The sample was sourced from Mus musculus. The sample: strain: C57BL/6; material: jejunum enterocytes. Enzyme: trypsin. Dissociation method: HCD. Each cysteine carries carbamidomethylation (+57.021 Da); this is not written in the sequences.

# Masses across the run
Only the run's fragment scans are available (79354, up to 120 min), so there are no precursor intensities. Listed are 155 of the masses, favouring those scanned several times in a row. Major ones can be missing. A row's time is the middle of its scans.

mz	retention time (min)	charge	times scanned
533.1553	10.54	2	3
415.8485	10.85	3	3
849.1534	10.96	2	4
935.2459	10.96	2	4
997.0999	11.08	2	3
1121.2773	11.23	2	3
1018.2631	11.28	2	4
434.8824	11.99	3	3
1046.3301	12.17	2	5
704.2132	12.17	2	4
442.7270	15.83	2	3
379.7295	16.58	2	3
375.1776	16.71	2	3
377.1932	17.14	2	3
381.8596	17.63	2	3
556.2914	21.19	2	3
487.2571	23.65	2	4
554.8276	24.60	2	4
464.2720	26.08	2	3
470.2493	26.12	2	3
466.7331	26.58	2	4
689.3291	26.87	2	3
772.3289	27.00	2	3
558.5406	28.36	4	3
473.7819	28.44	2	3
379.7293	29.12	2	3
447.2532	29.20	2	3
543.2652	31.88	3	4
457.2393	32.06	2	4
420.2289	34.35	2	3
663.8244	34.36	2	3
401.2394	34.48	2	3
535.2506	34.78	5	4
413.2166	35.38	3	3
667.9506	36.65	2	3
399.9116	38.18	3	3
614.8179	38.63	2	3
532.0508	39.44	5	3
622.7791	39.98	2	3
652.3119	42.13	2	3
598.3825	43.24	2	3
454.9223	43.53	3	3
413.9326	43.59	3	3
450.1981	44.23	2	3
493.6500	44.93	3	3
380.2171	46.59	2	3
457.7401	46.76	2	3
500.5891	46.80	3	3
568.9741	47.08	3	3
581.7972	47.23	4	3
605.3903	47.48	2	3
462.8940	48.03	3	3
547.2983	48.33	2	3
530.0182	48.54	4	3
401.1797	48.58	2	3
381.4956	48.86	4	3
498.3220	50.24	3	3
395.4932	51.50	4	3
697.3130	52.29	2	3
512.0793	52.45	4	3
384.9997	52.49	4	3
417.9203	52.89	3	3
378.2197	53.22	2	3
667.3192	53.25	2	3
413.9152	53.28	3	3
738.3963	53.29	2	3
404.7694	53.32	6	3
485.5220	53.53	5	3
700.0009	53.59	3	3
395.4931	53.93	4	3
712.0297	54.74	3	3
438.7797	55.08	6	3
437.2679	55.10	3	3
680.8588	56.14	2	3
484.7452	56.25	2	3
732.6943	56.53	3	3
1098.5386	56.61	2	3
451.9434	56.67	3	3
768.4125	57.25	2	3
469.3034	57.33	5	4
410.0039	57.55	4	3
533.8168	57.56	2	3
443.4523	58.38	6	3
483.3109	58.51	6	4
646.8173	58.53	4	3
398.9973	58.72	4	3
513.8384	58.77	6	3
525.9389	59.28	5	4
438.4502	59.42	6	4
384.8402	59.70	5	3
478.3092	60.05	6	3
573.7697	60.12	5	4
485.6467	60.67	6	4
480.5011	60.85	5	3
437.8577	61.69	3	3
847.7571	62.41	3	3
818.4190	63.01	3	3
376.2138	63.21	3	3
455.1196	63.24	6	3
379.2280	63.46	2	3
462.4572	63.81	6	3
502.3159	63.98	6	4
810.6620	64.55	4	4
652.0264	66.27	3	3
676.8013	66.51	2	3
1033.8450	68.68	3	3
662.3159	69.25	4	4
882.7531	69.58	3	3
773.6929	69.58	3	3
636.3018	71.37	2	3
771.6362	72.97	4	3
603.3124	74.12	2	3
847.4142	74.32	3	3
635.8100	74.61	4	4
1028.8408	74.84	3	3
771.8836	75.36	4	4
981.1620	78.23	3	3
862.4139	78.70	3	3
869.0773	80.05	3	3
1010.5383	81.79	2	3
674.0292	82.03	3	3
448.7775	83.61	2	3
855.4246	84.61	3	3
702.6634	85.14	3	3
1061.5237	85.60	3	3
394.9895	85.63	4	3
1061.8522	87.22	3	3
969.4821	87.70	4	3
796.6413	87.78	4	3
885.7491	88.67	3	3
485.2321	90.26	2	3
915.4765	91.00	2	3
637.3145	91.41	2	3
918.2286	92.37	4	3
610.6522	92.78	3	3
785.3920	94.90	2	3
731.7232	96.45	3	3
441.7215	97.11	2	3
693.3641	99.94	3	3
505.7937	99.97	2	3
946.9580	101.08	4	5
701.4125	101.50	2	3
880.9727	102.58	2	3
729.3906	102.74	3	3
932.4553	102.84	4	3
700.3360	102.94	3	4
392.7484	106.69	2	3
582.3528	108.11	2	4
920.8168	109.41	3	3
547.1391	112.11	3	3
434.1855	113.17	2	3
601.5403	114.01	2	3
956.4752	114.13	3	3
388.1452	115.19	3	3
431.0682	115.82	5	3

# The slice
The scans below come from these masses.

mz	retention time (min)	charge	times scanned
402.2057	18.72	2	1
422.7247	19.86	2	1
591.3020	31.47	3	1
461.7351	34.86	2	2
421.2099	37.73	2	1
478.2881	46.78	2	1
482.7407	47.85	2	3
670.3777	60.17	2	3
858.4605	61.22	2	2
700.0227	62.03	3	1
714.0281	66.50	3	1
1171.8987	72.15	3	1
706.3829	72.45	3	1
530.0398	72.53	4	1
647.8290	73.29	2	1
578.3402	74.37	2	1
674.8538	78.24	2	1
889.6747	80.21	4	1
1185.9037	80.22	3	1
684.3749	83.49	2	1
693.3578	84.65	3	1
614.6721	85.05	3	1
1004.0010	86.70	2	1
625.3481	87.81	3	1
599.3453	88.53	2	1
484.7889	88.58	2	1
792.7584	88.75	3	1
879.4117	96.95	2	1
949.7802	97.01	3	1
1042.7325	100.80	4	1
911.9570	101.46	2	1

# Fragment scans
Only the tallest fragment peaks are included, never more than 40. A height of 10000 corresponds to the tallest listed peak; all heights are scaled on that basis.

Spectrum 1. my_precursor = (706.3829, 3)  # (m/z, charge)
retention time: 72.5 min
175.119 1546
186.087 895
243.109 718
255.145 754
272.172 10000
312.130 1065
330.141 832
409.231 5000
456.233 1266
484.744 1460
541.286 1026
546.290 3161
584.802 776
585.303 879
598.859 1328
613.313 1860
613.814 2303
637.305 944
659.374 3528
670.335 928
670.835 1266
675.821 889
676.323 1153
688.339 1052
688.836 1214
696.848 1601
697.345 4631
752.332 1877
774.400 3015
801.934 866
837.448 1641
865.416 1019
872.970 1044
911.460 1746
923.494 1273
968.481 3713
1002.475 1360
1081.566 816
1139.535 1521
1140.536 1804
Labelled peaks:
| m/z | ion |
|---|---|
| 598.859 | y10 2+ |
| 801.934 | y14 2+ |
| 837.448 | y15 2+ |
| 872.970 | y16 2+ |
| 923.494 | y17 2+ |
Possible peptides:
  GTITAASGFDPLRDAEVLRK	probable

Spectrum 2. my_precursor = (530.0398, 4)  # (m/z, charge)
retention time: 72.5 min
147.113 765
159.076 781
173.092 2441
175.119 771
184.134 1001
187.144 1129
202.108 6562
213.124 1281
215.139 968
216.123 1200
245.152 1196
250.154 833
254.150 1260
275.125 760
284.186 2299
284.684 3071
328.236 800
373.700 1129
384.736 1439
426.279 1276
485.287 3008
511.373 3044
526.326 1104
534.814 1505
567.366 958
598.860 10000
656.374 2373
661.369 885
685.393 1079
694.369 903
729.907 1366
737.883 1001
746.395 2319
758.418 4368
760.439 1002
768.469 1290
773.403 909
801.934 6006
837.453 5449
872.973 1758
The same neutral mass as scan 1, in a different charge state and at about the same time. Shared peaks include scan 1's y10 2+, y14 2+, y15 2+ and y16 2+.
Labelled peaks:
| m/z | ion |
|---|---|
| 147.113 | y1 |
| 598.860 | y10 2+ |
| 656.374 | y11 2+ |
| 729.907 | y12 2+ |
| 758.418 | y13 2+ |
| 801.934 | y14 2+ |
| 837.453 | y15 2+ |
| 872.973 | y16 2+ |
| 159.076 | b2 |
| 254.150 | b3-H2O |
| 173.092 | internal TA |
| 187.144 | internal TI-CO |
| 215.139 | internal TI |
Possible peptides:
  GTITAASGFDPLRDAEVLRK	probable

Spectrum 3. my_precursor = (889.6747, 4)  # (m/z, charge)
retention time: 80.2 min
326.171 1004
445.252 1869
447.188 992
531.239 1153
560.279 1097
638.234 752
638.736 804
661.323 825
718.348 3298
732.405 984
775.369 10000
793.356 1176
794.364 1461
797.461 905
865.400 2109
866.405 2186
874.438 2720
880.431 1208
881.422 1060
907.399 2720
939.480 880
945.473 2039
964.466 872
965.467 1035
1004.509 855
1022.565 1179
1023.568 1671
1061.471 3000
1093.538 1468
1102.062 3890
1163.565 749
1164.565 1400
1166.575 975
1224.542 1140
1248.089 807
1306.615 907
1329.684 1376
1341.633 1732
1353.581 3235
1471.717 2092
Labelled peaks:
| m/z | ion |
|---|---|
| 445.252 | y4 |
| 560.279 | y5 |
| 661.323 | y6 |
| 718.348 | y7 |
| 775.369 | y8 |
| 874.438 | y9 |
| 945.473 | y10 |
| 1471.717 | y16 |
| 939.480 | y20 2+ |
| 1102.062 | y23 2+ |
| 1166.575 | y24 2+ |
| 793.356 | b6 |
| 907.399 | b7 |
| 1061.471 | b9 |
| 531.239 | b9 2+ |
| 1224.542 | b10 |
| 1353.581 | b11 |
| 1341.633 | b25 2+ |
| 881.422 | y19-NH3 2+ |
| 1093.538 | y23-NH3 2+ |
| 965.467 | b17-H2O 2+ |
| 326.171 | internal PEV |
| 447.188 | internal PGYE |
Possible peptides:
  (+42.01)-KCFSIDNPGYEPEVVAVHPGGDTVAVGGTDGNVR	unlikely

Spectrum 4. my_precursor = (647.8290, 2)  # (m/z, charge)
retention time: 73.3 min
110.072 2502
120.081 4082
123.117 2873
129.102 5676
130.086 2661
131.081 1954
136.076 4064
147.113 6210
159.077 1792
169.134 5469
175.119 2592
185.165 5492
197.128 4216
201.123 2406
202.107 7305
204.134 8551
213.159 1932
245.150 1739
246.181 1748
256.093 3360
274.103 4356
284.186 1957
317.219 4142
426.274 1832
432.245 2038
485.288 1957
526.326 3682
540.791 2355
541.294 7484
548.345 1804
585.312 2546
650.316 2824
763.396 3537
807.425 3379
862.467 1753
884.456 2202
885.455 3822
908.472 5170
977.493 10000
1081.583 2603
Labelled peaks:
| m/z | ion |
|---|---|
| 147.113 | y1 |
| 246.181 | y2 |
| 807.425 | y7 |
| 908.472 | y8 |
| 159.077 | b2 |
| 274.103 | b3 |
| 129.102 | y1-H2O |
| 130.086 | y1-NH3 |
| 256.093 | b3-H2O |
| 131.081 | a2 |
| 120.081 | immonium F |
Possible peptides:
  ASDLTDAFVEVK	confident

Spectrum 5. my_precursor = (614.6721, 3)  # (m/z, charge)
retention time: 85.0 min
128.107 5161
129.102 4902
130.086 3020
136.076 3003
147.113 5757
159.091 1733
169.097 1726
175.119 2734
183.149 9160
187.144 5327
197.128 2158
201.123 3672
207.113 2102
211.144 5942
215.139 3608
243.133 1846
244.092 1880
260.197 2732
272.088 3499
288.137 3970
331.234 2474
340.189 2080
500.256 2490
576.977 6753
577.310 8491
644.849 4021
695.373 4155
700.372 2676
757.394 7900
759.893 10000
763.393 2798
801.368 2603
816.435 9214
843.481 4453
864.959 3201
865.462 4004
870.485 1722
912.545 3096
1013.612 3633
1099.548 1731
Labelled peaks:
| m/z | ion |
|---|---|
| 147.113 | y1 |
| 260.197 | y2 |
| 331.234 | y3 |
| 644.849 | y11 2+ |
| 695.373 | y12 2+ |
| 759.893 | y13 2+ |
| 816.435 | y14 2+ |
| 864.959 | y15 2+ |
| 576.977 | y15 3+ |
| 211.144 | b2 |
| 129.102 | y1-H2O |
| 130.086 | y1-NH3 |
| 183.149 | a2 |
| 340.189 | internal PLE |
| 577.310 | y15 3+ isotope |
| 865.462 | y15 2+ isotope |
Possible peptides:
  LPLETPAFREELDALK	confident

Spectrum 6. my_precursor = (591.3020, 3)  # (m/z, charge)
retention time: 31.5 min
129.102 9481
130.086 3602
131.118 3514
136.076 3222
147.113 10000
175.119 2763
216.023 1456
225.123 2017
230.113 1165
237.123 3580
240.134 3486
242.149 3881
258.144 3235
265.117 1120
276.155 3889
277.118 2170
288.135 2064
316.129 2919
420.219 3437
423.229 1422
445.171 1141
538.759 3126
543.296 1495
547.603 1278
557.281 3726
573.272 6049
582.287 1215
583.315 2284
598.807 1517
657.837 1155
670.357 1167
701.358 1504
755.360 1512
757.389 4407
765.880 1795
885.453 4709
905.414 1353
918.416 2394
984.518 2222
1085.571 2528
Labelled peaks:
| m/z | ion |
|---|---|
| 175.119 | y1 |
| 420.219 | y4 |
| 557.281 | y5 |
| 670.357 | y6 |
| 757.389 | y7 |
| 885.453 | y8 |
| 984.518 | y9 |
| 1085.571 | y10 |
| 543.296 | y10 2+ |
| 657.837 | y12 2+ |
| 701.358 | y13 2+ |
| 765.880 | y14 2+ |
| 242.149 | b2 |
| 598.807 | y11-NH3 2+ |
| 225.123 | b2-NH3 |
Possible peptides:
  LQESTQTVQSLHGSTR	confident

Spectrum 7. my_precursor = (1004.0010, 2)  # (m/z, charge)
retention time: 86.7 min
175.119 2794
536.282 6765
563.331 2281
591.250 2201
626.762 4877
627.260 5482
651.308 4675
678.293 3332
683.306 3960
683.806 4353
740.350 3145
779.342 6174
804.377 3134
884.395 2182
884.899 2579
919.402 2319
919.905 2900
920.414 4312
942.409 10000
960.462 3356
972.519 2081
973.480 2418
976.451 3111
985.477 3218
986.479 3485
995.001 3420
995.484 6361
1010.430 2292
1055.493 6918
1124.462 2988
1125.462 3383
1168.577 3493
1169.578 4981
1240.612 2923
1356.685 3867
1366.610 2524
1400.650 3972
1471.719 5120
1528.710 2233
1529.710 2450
Labelled peaks: no assignments
Possible peptides: no confident match

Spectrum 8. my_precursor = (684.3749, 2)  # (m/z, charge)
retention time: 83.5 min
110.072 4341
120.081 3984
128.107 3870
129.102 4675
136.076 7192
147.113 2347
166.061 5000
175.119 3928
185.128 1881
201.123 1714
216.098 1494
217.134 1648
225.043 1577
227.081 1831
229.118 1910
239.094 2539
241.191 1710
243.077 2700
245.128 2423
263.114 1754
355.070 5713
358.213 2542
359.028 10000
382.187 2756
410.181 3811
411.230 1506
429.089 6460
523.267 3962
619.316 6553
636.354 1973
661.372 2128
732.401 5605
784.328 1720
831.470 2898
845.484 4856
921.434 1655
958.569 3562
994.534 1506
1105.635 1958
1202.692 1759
Labelled peaks:
| m/z | ion |
|---|---|
| 175.119 | y1 |
| 619.316 | y6 |
| 732.401 | y7 |
| 845.484 | y8 |
| 958.569 | y9 |
| 1105.635 | y10 |
| 1202.692 | y11 |
| 166.061 | b1 |
| 263.114 | b2 |
| 410.181 | b3 |
| 523.267 | b4 |
| 636.354 | b5 |
| 382.187 | a3 |
| 217.134 | internal PF-CO |
| 245.128 | internal PF |
| 358.213 | internal PFL |
| 110.072 | immonium H |
| 120.081 | immonium F |
Possible peptides:
  (+27.99)-HPFLLLGTTANR	probable

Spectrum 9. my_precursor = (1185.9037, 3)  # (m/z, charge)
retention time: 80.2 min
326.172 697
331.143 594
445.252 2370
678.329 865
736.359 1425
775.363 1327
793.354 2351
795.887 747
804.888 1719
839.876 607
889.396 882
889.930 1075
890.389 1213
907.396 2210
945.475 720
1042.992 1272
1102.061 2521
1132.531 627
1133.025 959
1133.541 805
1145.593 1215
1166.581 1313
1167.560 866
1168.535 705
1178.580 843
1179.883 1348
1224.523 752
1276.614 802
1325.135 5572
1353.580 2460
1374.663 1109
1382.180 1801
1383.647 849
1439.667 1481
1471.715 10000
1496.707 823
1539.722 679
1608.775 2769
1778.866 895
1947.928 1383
Labelled peaks:
| m/z | ion |
|---|---|
| 445.252 | y4 |
| 775.363 | y8 |
| 945.475 | y10 |
| 1145.593 | y12 |
| 1374.663 | y15 |
| 1471.715 | y16 |
| 736.359 | y16 2+ |
| 1608.775 | y17 |
| 804.888 | y17 2+ |
| 1778.866 | y19 |
| 889.930 | y19 2+ |
| 1102.061 | y23 2+ |
| 1166.581 | y24 2+ |
| 1276.614 | y26 2+ |
| 1325.135 | y27 2+ |
| 1382.180 | y28 2+ |
| 1439.667 | y29 2+ |
| 1539.722 | y31 2+ |
| 331.143 | b2 |
| 678.329 | b5 |
| 793.354 | b6 |
| 907.396 | b7 |
| 1224.523 | b10 |
| 1353.580 | b11 |
| 839.876 | b14 2+ |
| 889.396 | b15 2+ |
| 1947.928 | b17 |
| 1042.992 | b18 2+ |
| 795.887 | y17-H2O 2+ |
| 1179.883 | parent-H2O 3+ |
| 326.172 | internal PEV |
Possible peptides:
  (+42.01)-KCFSIDNPGYEPEVVAVHPGGDTVAVGGTDGNVR	probable

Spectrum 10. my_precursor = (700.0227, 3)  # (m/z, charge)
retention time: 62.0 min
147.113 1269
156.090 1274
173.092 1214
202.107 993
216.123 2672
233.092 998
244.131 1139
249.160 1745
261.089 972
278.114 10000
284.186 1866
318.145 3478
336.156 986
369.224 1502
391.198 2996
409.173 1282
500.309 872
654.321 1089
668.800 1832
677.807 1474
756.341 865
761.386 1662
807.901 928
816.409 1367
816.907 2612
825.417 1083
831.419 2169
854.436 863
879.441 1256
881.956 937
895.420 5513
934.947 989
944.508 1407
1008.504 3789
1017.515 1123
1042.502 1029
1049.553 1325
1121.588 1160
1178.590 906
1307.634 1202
Labelled peaks:
| m/z | ion |
|---|---|
| 147.113 | y1 |
| 879.441 | y8 |
| 1049.553 | y10 |
| 1178.590 | y11 |
| 1307.634 | y12 |
| 654.321 | y12 2+ |
| 761.386 | y14 2+ |
| 825.417 | y15 2+ |
| 881.956 | y16 2+ |
| 173.092 | b2 |
| 336.156 | b3 |
| 816.409 | y15-H2O 2+ |
| 816.907 | y15-NH3 2+ |
| 318.145 | b3-H2O |
Possible peptides:
  ATYIQTIEEGINTHTHAAK	confident
Probable co-eluting peptide: YNILGTNTIM(+15.99)DK, 2+, precursor 699.85. Ions: b2 278.114, b3 391.198, y3 409.173, y8 895.420, y9 1008.504, y10 1121.588

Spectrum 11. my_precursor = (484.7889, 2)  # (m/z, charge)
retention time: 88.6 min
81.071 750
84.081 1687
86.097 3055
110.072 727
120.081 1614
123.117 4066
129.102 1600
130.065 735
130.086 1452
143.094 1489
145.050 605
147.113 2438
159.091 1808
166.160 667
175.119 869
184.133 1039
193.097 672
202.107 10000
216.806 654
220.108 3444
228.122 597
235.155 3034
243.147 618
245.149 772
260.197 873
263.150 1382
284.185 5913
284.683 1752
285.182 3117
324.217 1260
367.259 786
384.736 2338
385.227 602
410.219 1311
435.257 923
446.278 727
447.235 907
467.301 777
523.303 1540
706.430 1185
Labelled peaks:
| m/z | ion |
|---|---|
| 147.113 | y1 |
| 260.197 | y2 |
| 446.278 | y3 |
| 706.430 | y5 |
| 263.150 | b2 |
| 410.219 | b3 |
| 523.303 | b4 |
| 129.102 | y1-H2O |
| 130.086 | y1-NH3 |
| 235.155 | a2 |
| 84.081 | immonium K-NH3 |
| 86.097 | immonium L/I |
| 110.072 | immonium H |
| 120.081 | immonium F |
| 159.091 | immonium W |
Possible peptides:
  (+26.02)-VHFLWIK	probable

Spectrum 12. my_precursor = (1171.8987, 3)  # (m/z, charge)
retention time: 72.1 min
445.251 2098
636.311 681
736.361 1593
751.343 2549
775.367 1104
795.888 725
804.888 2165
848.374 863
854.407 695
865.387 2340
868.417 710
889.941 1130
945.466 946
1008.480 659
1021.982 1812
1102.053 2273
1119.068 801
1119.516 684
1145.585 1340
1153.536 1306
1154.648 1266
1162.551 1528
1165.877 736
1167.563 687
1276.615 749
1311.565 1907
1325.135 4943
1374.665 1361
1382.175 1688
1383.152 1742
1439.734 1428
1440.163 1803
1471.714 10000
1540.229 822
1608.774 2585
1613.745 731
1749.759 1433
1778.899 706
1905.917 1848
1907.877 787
Compared with scan 9, the neutral mass is about 42.02 Da lighter. Shared peaks include that scan's y17, y17 2+, y19, y19 2+, y23 2+, y26 2+, y27 2+ and y28 2+. Moved by the same mass: scan 9's b5 to 636.311, b6 to 751.343, b7 to 865.387, b11 to 1311.565, b17 to 1905.917.
Labelled peaks:
| m/z | ion |
|---|---|
| 445.251 | y4 |
| 775.367 | y8 |
| 945.466 | y10 |
| 1145.585 | y12 |
| 1374.665 | y15 |
| 1471.714 | y16 |
| 736.361 | y16 2+ |
| 1608.774 | y17 |
| 804.888 | y17 2+ |
| 854.407 | y18 2+ |
| 1778.899 | y19 |
| 889.941 | y19 2+ |
| 1102.053 | y23 2+ |
| 1276.615 | y26 2+ |
| 1325.135 | y27 2+ |
| 1382.175 | y28 2+ |
| 636.311 | b5 |
| 751.343 | b6 |
| 865.387 | b7 |
| 1311.565 | b11 |
| 868.417 | b15 2+ |
| 1905.917 | b17 |
| 1021.982 | b18 2+ |
| 795.888 | y17-H2O 2+ |
| 848.374 | b7-NH3 |
| 1165.877 | parent-H2O 3+ |
Possible peptides:
  KCFSIDNPGYEPEVVAVHPGGDTVAVGGTDGNVR	probable

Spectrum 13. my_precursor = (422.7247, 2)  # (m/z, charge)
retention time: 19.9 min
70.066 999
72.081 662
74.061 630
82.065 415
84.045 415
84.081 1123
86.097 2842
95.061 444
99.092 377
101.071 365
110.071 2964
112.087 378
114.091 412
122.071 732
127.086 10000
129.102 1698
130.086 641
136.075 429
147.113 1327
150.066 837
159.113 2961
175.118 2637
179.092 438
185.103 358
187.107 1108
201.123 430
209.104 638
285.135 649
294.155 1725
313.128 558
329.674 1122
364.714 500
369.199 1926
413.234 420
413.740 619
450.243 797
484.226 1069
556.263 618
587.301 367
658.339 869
Labelled peaks:
| m/z | ion |
|---|---|
| 175.118 | y1 |
| 450.243 | y3 |
| 587.301 | y4 |
| 294.155 | y4 2+ |
| 658.339 | y5 |
| 329.674 | y5 2+ |
| 187.107 | b2 |
| 159.113 | a2 |
| 484.226 | internal AHFQ |
| 72.081 | immonium V |
| 84.045 | immonium Q-NH3 |
| 101.071 | immonium Q |
| 110.071 | immonium H |
| 112.087 | immonium R-NH3 |
Possible peptides:
  SVAHFQR	probable

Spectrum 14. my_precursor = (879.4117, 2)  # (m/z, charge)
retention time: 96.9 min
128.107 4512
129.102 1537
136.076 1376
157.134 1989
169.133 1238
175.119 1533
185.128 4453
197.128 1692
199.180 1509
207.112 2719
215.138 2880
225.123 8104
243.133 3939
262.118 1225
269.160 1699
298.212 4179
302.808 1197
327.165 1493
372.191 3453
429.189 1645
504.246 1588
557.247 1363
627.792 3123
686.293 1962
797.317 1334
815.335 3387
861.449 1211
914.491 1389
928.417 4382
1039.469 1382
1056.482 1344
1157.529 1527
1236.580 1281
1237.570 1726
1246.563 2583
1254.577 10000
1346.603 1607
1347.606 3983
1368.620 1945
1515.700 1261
Labelled peaks:
| m/z | ion |
|---|---|
| 269.160 | y2 |
| 429.189 | y3 |
| 557.247 | y4 |
| 686.293 | y5 |
| 815.335 | y6 |
| 928.417 | y7 |
| 1056.482 | y8 |
| 1157.529 | y9 |
| 1254.577 | y10 |
| 627.792 | y10 2+ |
| 1368.620 | y11 |
| 1515.700 | y12 |
| 243.133 | b2 |
| 504.246 | b4 |
| 797.317 | y6-H2O |
| 1236.580 | y10-H2O |
| 225.123 | b2-H2O |
| 372.191 | b3-H2O |
| 128.107 | a1 |
| 215.138 | a2 |
| 262.118 | internal FN |
| 327.165 | internal PTQ |
Possible peptides:
  (+42.01)-LSFNPTQLEEQCHI	probable

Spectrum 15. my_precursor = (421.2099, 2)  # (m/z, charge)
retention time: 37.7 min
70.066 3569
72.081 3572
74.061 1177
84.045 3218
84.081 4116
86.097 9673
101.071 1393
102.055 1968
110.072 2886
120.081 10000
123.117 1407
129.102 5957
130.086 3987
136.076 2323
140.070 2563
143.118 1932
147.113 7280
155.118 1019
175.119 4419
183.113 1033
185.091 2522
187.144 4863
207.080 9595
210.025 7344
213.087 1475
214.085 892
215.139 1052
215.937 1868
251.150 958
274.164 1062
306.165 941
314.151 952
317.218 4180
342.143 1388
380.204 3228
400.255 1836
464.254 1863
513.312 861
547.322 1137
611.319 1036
Labelled peaks:
| m/z | ion |
|---|---|
| 147.113 | y1 |
| 317.218 | y3 |
| 464.254 | y4 |
| 611.319 | y5 |
| 306.165 | y5 2+ |
| 129.102 | y1-H2O |
| 130.086 | y1-NH3 |
| 400.255 | y4-CH4SO |
| 547.322 | y5-CH4SO |
| 274.164 | y5-CH4SO 2+ |
| 213.087 | b2-H2O |
| 102.055 | a1 |
| 74.061 | immonium T |
| 84.045 | immonium E-H2O |
| 84.081 | immonium K-NH3 |
| 86.097 | immonium L/I |
| 120.081 | immonium F |
Possible peptides:
  ETFM(+15.99)GLK	confident

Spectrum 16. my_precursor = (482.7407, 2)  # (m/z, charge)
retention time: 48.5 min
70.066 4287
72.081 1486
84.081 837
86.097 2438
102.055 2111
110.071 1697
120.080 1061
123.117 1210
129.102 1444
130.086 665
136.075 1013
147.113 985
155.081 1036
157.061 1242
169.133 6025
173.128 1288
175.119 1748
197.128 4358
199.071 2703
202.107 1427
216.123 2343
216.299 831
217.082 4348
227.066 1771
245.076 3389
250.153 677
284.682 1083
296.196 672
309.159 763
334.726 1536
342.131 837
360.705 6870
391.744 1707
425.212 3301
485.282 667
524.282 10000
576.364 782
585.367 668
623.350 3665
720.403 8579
Labelled peaks:
| m/z | ion |
|---|---|
| 175.119 | y1 |
| 425.212 | y3 |
| 524.282 | y4 |
| 623.350 | y5 |
| 720.403 | y6 |
| 360.705 | y6 2+ |
| 245.076 | b2 |
| 342.131 | b3 |
| 227.066 | b2-H2O |
| 102.055 | a1 |
| 217.082 | a2 |
| 169.133 | internal PV-CO |
| 197.128 | internal PV |
| 296.196 | internal PVV |
| 70.066 | immonium P |
| 72.081 | immonium V |
| 136.075 | immonium Y |
Possible peptides:
  (+42.01)-SDPVVSYR	probable

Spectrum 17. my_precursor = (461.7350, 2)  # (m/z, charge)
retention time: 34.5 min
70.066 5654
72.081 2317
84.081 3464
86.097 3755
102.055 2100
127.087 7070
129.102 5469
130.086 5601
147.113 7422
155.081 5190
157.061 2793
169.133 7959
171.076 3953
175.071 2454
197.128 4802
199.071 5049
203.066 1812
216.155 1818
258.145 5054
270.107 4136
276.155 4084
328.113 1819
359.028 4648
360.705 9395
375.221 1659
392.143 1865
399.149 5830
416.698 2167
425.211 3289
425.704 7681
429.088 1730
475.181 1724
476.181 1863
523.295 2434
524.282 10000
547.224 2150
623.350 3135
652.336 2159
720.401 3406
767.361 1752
Against scan 16, this peptide measures about 42.01 Da lighter. The peaks in common include that scan's y3, y4, y5, y6 and y6 2+. Shifted by that mass: scan 16's b2 to 203.066.
Labelled peaks:
| m/z | ion |
|---|---|
| 425.211 | y3 |
| 524.282 | y4 |
| 623.350 | y5 |
| 720.401 | y6 |
| 360.705 | y6 2+ |
| 203.066 | b2 |
| 175.071 | a2 |
| 70.066 | immonium P |
| 72.081 | immonium V |
Possible peptides:
  SDPVVSYR	confident

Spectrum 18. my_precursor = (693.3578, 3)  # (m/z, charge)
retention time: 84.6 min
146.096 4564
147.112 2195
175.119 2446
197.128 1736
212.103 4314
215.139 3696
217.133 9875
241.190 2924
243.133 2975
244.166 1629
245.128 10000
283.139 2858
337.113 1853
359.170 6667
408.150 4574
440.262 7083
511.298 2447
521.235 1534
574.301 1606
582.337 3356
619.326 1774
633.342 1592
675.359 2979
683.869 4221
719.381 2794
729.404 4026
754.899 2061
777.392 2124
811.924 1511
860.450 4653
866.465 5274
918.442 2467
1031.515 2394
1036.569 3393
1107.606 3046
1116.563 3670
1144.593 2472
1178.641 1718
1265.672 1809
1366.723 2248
Labelled peaks: no assignments
Possible peptides: unidentified

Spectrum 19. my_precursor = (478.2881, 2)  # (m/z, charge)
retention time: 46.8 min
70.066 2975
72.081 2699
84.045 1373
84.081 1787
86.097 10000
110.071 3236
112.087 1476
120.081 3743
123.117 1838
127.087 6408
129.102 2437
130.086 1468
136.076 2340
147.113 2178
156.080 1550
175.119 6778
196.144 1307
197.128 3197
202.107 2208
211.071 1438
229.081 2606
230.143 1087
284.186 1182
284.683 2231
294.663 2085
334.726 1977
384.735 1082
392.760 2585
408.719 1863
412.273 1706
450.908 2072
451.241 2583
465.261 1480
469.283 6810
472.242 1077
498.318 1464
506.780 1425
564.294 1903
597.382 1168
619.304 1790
Labelled peaks:
| m/z | ion |
|---|---|
| 175.119 | y1 |
| 392.760 | y7 2+ |
| 229.081 | b2 |
| 498.318 | y4-NH3 |
| 597.382 | y5-NH3 |
| 211.071 | b2-H2O |
| 469.283 | parent-H2O 2+ |
| 72.081 | immonium V |
| 84.045 | immonium E-H2O |
| 86.097 | immonium L/I |
| 112.087 | immonium R-NH3 |
Possible peptides:
  (+42.01)-EGIVALRR	unlikely

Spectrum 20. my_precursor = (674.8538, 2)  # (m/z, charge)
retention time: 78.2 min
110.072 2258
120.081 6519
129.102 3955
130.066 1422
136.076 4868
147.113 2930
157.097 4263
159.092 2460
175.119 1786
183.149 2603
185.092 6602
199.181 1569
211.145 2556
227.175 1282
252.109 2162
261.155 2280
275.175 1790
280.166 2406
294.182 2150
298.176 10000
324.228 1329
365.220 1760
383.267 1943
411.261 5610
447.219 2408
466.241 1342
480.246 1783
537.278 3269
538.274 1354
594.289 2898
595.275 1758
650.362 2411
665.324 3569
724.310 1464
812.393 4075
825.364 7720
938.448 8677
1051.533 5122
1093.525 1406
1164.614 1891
Labelled peaks:
| m/z | ion |
|---|---|
| 147.113 | y1 |
| 294.182 | y2 |
| 365.220 | y3 |
| 480.246 | y4 |
| 595.275 | y5 |
| 724.310 | y6 |
| 825.364 | y7 |
| 938.448 | y8 |
| 1051.533 | y9 |
| 1164.614 | y10 |
| 185.092 | b2 |
| 298.176 | b3 |
| 411.261 | b4 |
| 129.102 | y1-H2O |
| 280.166 | b3-H2O |
| 157.097 | a2 |
| 383.267 | a4 |
| 183.149 | internal PL-CO |
| 199.181 | internal LL-CO |
| 211.145 | internal PL |
| 227.175 | internal LL |
| 324.228 | internal PLL |
| 120.081 | immonium F |
Possible peptides:
  SPLLITEDDAFK	confident
Probable co-eluting peptide: NHTLALTDTGSVFAFGENK, 3+, precursor 674.67. Ions: b2 252.109, y2 261.155, y4 447.219, b4 466.241, b5 537.278, y5 594.289, b6 650.362, y6 665.324, y7 812.393

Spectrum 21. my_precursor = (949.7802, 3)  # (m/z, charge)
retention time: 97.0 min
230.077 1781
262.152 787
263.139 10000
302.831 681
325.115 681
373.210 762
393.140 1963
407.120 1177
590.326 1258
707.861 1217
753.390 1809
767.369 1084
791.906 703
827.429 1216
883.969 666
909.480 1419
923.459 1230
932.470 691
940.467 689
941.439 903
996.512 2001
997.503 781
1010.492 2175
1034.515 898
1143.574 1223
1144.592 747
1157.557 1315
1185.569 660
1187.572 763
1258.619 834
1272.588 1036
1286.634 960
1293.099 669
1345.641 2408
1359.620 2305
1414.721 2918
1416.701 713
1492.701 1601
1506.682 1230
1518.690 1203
Labelled peaks:
| m/z | ion |
|---|---|
| 263.139 | y2 |
| 1187.572 | b10 |
| 1286.634 | b11 |
| 1414.721 | b12 |
| 707.861 | b12 2+ |
| 791.906 | b14 2+ |
| 827.429 | b15 2+ |
| 883.969 | b16 2+ |
| 1034.515 | b19 2+ |
| 1293.099 | b23 2+ |
| 997.503 | b18-NH3 2+ |
Possible peptides:
  KTVCIYGHLDVQPAALEDGWDSEPF	probable

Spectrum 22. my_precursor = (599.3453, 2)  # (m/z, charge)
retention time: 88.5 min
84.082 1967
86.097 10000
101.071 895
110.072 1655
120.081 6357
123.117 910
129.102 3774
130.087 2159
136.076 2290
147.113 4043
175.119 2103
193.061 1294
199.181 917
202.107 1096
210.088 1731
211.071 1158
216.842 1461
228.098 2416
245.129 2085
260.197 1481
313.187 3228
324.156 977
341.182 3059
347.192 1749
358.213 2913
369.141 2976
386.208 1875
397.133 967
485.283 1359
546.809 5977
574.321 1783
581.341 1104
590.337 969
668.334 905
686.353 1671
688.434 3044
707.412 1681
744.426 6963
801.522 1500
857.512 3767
Labelled peaks:
| m/z | ion |
|---|---|
| 147.113 | y1 |
| 347.192 | y3 |
| 574.321 | y5 |
| 744.426 | y7 |
| 857.512 | y8 |
| 228.098 | b2 |
| 341.182 | b3 |
| 129.102 | y1-H2O |
| 130.087 | y1-NH3 |
| 210.088 | b2-H2O |
| 211.071 | b2-NH3 |
| 324.156 | b3-NH3 |
| 313.187 | a3 |
| 590.337 | parent-H2O 2+ |
| 84.082 | immonium K-NH3 |
| 86.097 | immonium L/I |
| 101.071 | immonium Q |
Possible peptides:
  (+42.01)-QGLLGINIAEK	possible

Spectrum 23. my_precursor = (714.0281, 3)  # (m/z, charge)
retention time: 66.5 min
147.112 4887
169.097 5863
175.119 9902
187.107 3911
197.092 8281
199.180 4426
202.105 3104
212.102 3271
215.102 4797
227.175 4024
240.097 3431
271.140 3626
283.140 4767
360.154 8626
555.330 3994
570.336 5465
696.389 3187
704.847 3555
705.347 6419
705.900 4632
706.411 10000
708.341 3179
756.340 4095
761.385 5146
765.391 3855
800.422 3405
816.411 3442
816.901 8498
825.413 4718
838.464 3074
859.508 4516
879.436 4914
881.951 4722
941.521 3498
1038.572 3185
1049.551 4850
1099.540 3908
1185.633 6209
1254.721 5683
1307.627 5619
Relative to scan 10, this peptide measures about 42.02 Da heavier. Shared peaks include scan 10's y1, y8, y10, y12, y14 2+, y15 2+ and y16 2+. Shifted by that mass: that scan's b2 to 215.102.
Labelled peaks:
| m/z | ion |
|---|---|
| 147.112 | y1 |
| 765.391 | y7 |
| 879.436 | y8 |
| 1049.551 | y10 |
| 1307.627 | y12 |
| 761.385 | y14 2+ |
| 825.413 | y15 2+ |
| 881.951 | y16 2+ |
| 215.102 | b2 |
| 816.901 | y15-NH3 2+ |
| 197.092 | b2-H2O |
| 360.154 | b3-H2O |
| 816.411 | b7-NH3 |
| 187.107 | a2 |
| 708.341 | parent-NH3 3+ |
Possible peptides:
  (+42.01)-ATYIQTIEEGINTHTHAAK	likely

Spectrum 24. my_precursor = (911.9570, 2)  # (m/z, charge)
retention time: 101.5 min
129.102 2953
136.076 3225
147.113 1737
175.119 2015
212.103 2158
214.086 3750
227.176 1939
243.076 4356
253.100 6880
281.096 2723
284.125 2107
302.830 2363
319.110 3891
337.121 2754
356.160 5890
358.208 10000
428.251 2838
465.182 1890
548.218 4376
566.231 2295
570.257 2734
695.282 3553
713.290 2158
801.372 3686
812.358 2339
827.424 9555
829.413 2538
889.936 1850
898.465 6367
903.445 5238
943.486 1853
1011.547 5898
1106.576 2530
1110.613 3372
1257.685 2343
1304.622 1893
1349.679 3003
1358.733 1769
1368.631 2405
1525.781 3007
Labelled peaks:
| m/z | ion |
|---|---|
| 147.113 | y1 |
| 358.208 | y3 |
| 827.424 | y8 |
| 898.465 | y9 |
| 1011.547 | y10 |
| 1110.613 | y11 |
| 1257.685 | y12 |
| 1358.733 | y13 |
| 337.121 | b2 |
| 465.182 | b3 |
| 566.231 | b4 |
| 713.290 | b5 |
| 812.358 | b6 |
| 129.102 | y1-H2O |
| 319.110 | b2-H2O |
| 548.218 | b4-H2O |
| 695.282 | b5-H2O |
| 903.445 | parent-NH3 2+ |
| 212.103 | internal PN |
| 284.125 | internal PEG |
Possible peptides:
  (+42.01)-FM(+15.99)QTFVLAPEGSVPNK	probable

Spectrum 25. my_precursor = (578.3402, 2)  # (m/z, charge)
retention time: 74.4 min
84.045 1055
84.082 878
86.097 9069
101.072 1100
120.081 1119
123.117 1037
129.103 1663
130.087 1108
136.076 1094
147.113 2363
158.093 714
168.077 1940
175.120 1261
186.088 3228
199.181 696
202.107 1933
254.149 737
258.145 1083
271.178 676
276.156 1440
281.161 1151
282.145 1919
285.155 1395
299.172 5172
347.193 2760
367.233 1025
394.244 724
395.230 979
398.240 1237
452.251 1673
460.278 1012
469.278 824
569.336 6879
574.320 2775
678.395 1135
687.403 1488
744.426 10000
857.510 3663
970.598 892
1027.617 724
Labelled peaks:
| m/z | ion |
|---|---|
| 147.113 | y1 |
| 276.156 | y2 |
| 347.193 | y3 |
| 460.278 | y4 |
| 574.320 | y5 |
| 687.403 | y6 |
| 744.426 | y7 |
| 857.510 | y8 |
| 970.598 | y9 |
| 1027.617 | y10 |
| 186.088 | b2 |
| 299.172 | b3 |
| 469.278 | b5 |
| 129.103 | y1-H2O |
| 130.087 | y1-NH3 |
| 258.145 | y2-H2O |
| 168.077 | b2-H2O |
| 281.161 | b3-H2O |
| 282.145 | b3-NH3 |
| 394.244 | b4-H2O |
| 395.230 | b4-NH3 |
| 452.251 | b5-NH3 |
| 678.395 | b7-H2O |
| 101.072 | a1 |
| 158.093 | a2 |
| 271.178 | a3 |
| 569.336 | parent-H2O 2+ |
| 285.155 | internal GIN |
| 398.240 | internal LGIN |
| 84.045 | immonium E-H2O |
| 84.082 | immonium K-NH3 |
| 86.097 | immonium L/I |
Possible peptides:
  QGLLGINIAEK	confident

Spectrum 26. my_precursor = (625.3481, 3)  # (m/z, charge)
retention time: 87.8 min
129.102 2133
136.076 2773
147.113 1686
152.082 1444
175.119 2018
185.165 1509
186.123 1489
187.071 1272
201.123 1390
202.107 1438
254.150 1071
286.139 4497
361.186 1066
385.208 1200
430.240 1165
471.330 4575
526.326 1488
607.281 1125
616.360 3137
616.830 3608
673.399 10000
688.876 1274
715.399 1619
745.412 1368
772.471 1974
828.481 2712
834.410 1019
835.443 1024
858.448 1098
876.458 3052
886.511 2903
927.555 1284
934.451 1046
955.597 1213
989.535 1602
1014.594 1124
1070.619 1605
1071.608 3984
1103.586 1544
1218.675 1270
Labelled peaks:
| m/z | ion |
|---|---|
| 147.113 | y1 |
| 471.330 | y4 |
| 715.399 | y6 |
| 828.481 | y7 |
| 927.555 | y8 |
| 1014.594 | y9 |
| 1071.608 | y10 |
| 1218.675 | y11 |
| 688.876 | y13 2+ |
| 745.412 | y14 2+ |
| 187.071 | b2 |
| 286.139 | b3 |
| 385.208 | b4 |
| 129.102 | y1-H2O |
Possible peptides:
  ADVVISAFGSVLEDPKVK	confident

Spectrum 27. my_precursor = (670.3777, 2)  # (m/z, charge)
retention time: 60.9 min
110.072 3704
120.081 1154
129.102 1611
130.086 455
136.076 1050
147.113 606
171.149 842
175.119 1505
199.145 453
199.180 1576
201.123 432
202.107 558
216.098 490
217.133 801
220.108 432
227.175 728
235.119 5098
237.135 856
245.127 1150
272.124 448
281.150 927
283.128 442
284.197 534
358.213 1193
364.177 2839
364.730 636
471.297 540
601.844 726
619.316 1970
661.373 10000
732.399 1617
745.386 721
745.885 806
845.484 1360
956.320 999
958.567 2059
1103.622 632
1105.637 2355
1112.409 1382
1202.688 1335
Relative to scan 8, this peptide measures about 27.99 Da lighter. Shared peaks include that scan's y1, y6, y7, y8, y9, y10 and y11. Moved by the same mass: scan 8's b2 to 235.119.
Labelled peaks:
| m/z | ion |
|---|---|
| 175.119 | y1 |
| 619.316 | y6 |
| 732.399 | y7 |
| 845.484 | y8 |
| 958.567 | y9 |
| 1105.637 | y10 |
| 1202.688 | y11 |
| 601.844 | y11 2+ |
| 235.119 | b2 |
| 364.177 | b3-H2O |
| 661.373 | parent-H2O 2+ |
| 199.180 | internal LL-CO |
| 217.133 | internal PF-CO |
| 227.175 | internal LL |
| 245.127 | internal PF |
| 284.197 | internal LLG |
| 358.213 | internal PFL |
| 471.297 | internal PFLL |
| 110.072 | immonium H |
| 120.081 | immonium F |
Possible peptides:
  HPFLLLGTTANR	confident

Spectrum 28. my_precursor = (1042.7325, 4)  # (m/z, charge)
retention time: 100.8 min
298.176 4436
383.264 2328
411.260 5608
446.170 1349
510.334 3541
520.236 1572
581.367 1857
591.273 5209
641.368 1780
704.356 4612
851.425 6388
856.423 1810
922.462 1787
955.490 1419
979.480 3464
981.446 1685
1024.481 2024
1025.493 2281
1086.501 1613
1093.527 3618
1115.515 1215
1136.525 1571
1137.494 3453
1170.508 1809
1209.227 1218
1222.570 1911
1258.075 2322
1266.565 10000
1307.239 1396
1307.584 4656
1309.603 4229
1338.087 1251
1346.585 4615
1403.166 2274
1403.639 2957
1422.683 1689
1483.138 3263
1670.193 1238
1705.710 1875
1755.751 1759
Labelled peaks:
| m/z | ion |
|---|---|
| 520.236 | y4 |
| 591.273 | y5 |
| 704.356 | y6 |
| 851.425 | y7 |
| 922.462 | y8 |
| 979.480 | y9 |
| 1093.527 | y10 |
| 1222.570 | y11 |
| 1309.603 | y12 |
| 1422.683 | y13 |
| 1136.525 | y21 2+ |
| 1346.585 | y24 2+ |
| 1137.494 | y30 3+ |
| 1170.508 | y31 3+ |
| 1258.075 | y23-NH3 2+ |
| 1338.087 | y24-NH3 2+ |
| 641.368 | b6-H2O |
| 298.176 | internal PSL |
| 411.260 | internal PSLL |
| 446.170 | internal VACD |
| 581.367 | internal PSLLVA |
Possible peptides:
  TFPSLLVACDVCLCPYTSHGHCGLLSENGAFLAEESR	confident

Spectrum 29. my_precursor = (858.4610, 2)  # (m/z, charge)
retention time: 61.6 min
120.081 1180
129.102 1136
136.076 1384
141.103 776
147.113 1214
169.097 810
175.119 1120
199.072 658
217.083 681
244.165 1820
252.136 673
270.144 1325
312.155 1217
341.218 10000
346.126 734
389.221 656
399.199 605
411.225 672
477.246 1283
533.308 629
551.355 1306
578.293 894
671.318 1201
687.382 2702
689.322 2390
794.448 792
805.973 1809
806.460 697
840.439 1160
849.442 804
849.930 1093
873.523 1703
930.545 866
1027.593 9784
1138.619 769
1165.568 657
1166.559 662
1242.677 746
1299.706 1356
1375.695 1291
Labelled peaks:
| m/z | ion |
|---|---|
| 147.113 | y1 |
| 244.165 | y2 |
| 341.218 | y3 |
| 551.355 | y5 |
| 873.523 | y8 |
| 930.545 | y9 |
| 1027.593 | y10 |
| 1242.677 | y12 |
| 1299.706 | y13 |
| 169.097 | b2 |
| 270.144 | b3 |
| 689.322 | b7 |
| 1165.568 | b12 |
| 1375.695 | b14 |
| 129.102 | y1-H2O |
| 1138.619 | y11-NH3 |
| 252.136 | b3-H2O |
| 399.199 | b4-H2O |
| 671.318 | b7-H2O |
| 141.103 | a2 |
| 849.442 | parent-H2O 2+ |
| 477.246 | internal PGPPQ |
| 533.308 | internal PPQPL |
| 120.081 | immonium F |
Possible peptides:
  APTFGSQPGPPQPLPPK	confident

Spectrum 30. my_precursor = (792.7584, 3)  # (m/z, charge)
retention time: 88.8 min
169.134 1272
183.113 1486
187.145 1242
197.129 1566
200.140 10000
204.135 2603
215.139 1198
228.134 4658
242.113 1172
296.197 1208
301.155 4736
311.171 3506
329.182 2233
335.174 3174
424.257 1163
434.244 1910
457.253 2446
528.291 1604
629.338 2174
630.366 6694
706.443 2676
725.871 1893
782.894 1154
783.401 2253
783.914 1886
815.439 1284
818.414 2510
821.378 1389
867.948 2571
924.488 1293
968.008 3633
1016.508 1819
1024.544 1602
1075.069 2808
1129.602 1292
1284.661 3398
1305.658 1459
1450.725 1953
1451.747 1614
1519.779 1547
Labelled peaks:
| m/z | ion |
|---|---|
| 204.135 | y2 |
| 335.174 | y3 |
| 434.244 | y4 |
| 630.366 | y6 |
| 1016.508 | y10 |
| 1129.602 | y11 |
| 1450.725 | y14 |
| 725.871 | y14 2+ |
| 782.894 | y15 2+ |
| 818.414 | y16 2+ |
| 867.948 | y17 2+ |
| 924.488 | y18 2+ |
| 968.008 | y19 2+ |
| 1024.544 | y20 2+ |
| 1075.069 | y21 2+ |
| 228.134 | b2 |
| 329.182 | b3 |
| 311.171 | b3-H2O |
| 424.257 | b4-H2O |
| 200.140 | a2 |
| 169.134 | internal PV-CO |
| 187.145 | internal IT-CO |
| 197.129 | internal PV |
| 215.139 | internal IT |
| 296.197 | internal PVV |
Possible peptides:
  NITLSLVANPSHLEAADPVVMGK	confident

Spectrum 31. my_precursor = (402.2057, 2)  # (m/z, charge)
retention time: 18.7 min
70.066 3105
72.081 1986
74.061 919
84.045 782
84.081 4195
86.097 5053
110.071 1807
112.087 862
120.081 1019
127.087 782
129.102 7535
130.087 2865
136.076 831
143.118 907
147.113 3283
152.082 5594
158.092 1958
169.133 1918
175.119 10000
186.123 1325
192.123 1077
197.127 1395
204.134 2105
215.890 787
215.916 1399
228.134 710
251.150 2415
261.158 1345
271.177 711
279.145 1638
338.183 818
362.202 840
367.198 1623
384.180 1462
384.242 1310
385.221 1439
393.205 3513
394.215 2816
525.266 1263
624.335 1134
Labelled peaks:
| m/z | ion |
|---|---|
| 147.113 | y1 |
| 204.134 | y2 |
| 261.158 | y3 |
| 362.202 | y4 |
| 525.266 | y5 |
| 624.335 | y6 |
| 279.145 | b2 |
| 129.102 | y1-H2O |
| 130.087 | y1-NH3 |
| 186.123 | y2-H2O |
| 152.082 | a1 |
| 251.150 | a2 |
| 393.205 | parent-H2O 2+ |
| 72.081 | immonium V |
| 74.061 | immonium T |
| 84.081 | immonium K-NH3 |
| 110.071 | immonium H |
| 136.076 | immonium Y |
Possible peptides:
  (+42.01)-HVYTGGK	probable

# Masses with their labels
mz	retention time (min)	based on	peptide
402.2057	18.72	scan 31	(+42.01)-HVYTGGK
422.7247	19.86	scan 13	SVAHFQR
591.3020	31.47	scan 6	LQESTQTVQSLHGSTR
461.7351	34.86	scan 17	SDPVVSYR
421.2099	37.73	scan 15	ETFM(+15.99)GLK
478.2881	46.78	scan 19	(+42.01)-EGIVALRR (only a guess)
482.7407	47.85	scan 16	(+42.01)-SDPVVSYR
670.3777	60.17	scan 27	HPFLLLGTTANR
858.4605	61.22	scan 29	APTFGSQPGPPQPLPPK
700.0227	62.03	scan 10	ATYIQTIEEGINTHTHAAK
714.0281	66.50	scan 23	(+42.01)-ATYIQTIEEGINTHTHAAK (uncertain)
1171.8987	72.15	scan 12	KCFSIDNPGYEPEVVAVHPGGDTVAVGGTDGNVR
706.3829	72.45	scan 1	GTITAASGFDPLRDAEVLRK
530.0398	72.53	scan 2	GTITAASGFDPLRDAEVLRK
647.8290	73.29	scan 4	ASDLTDAFVEVK
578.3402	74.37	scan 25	QGLLGINIAEK
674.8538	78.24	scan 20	SPLLITEDDAFK
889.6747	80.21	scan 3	(+42.01)-KCFSIDNPGYEPEVVAVHPGGDTVAVGGTDGNVR (only a guess)
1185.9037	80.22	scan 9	(+42.01)-KCFSIDNPGYEPEVVAVHPGGDTVAVGGTDGNVR
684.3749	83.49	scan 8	(+27.99)-HPFLLLGTTANR
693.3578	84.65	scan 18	no label
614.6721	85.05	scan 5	LPLETPAFREELDALK
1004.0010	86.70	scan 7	no label
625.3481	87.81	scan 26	ADVVISAFGSVLEDPKVK
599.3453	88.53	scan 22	(+42.01)-QGLLGINIAEK (uncertain)
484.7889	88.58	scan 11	(+26.02)-VHFLWIK
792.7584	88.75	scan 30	NITLSLVANPSHLEAADPVVMGK
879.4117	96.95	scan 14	(+42.01)-LSFNPTQLEEQCHI
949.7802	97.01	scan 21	KTVCIYGHLDVQPAALEDGWDSEPF
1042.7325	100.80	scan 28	TFPSLLVACDVCLCPYTSHGHCGLLSENGAFLAEESR
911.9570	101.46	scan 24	(+42.01)-FM(+15.99)QTFVLAPEGSVPNK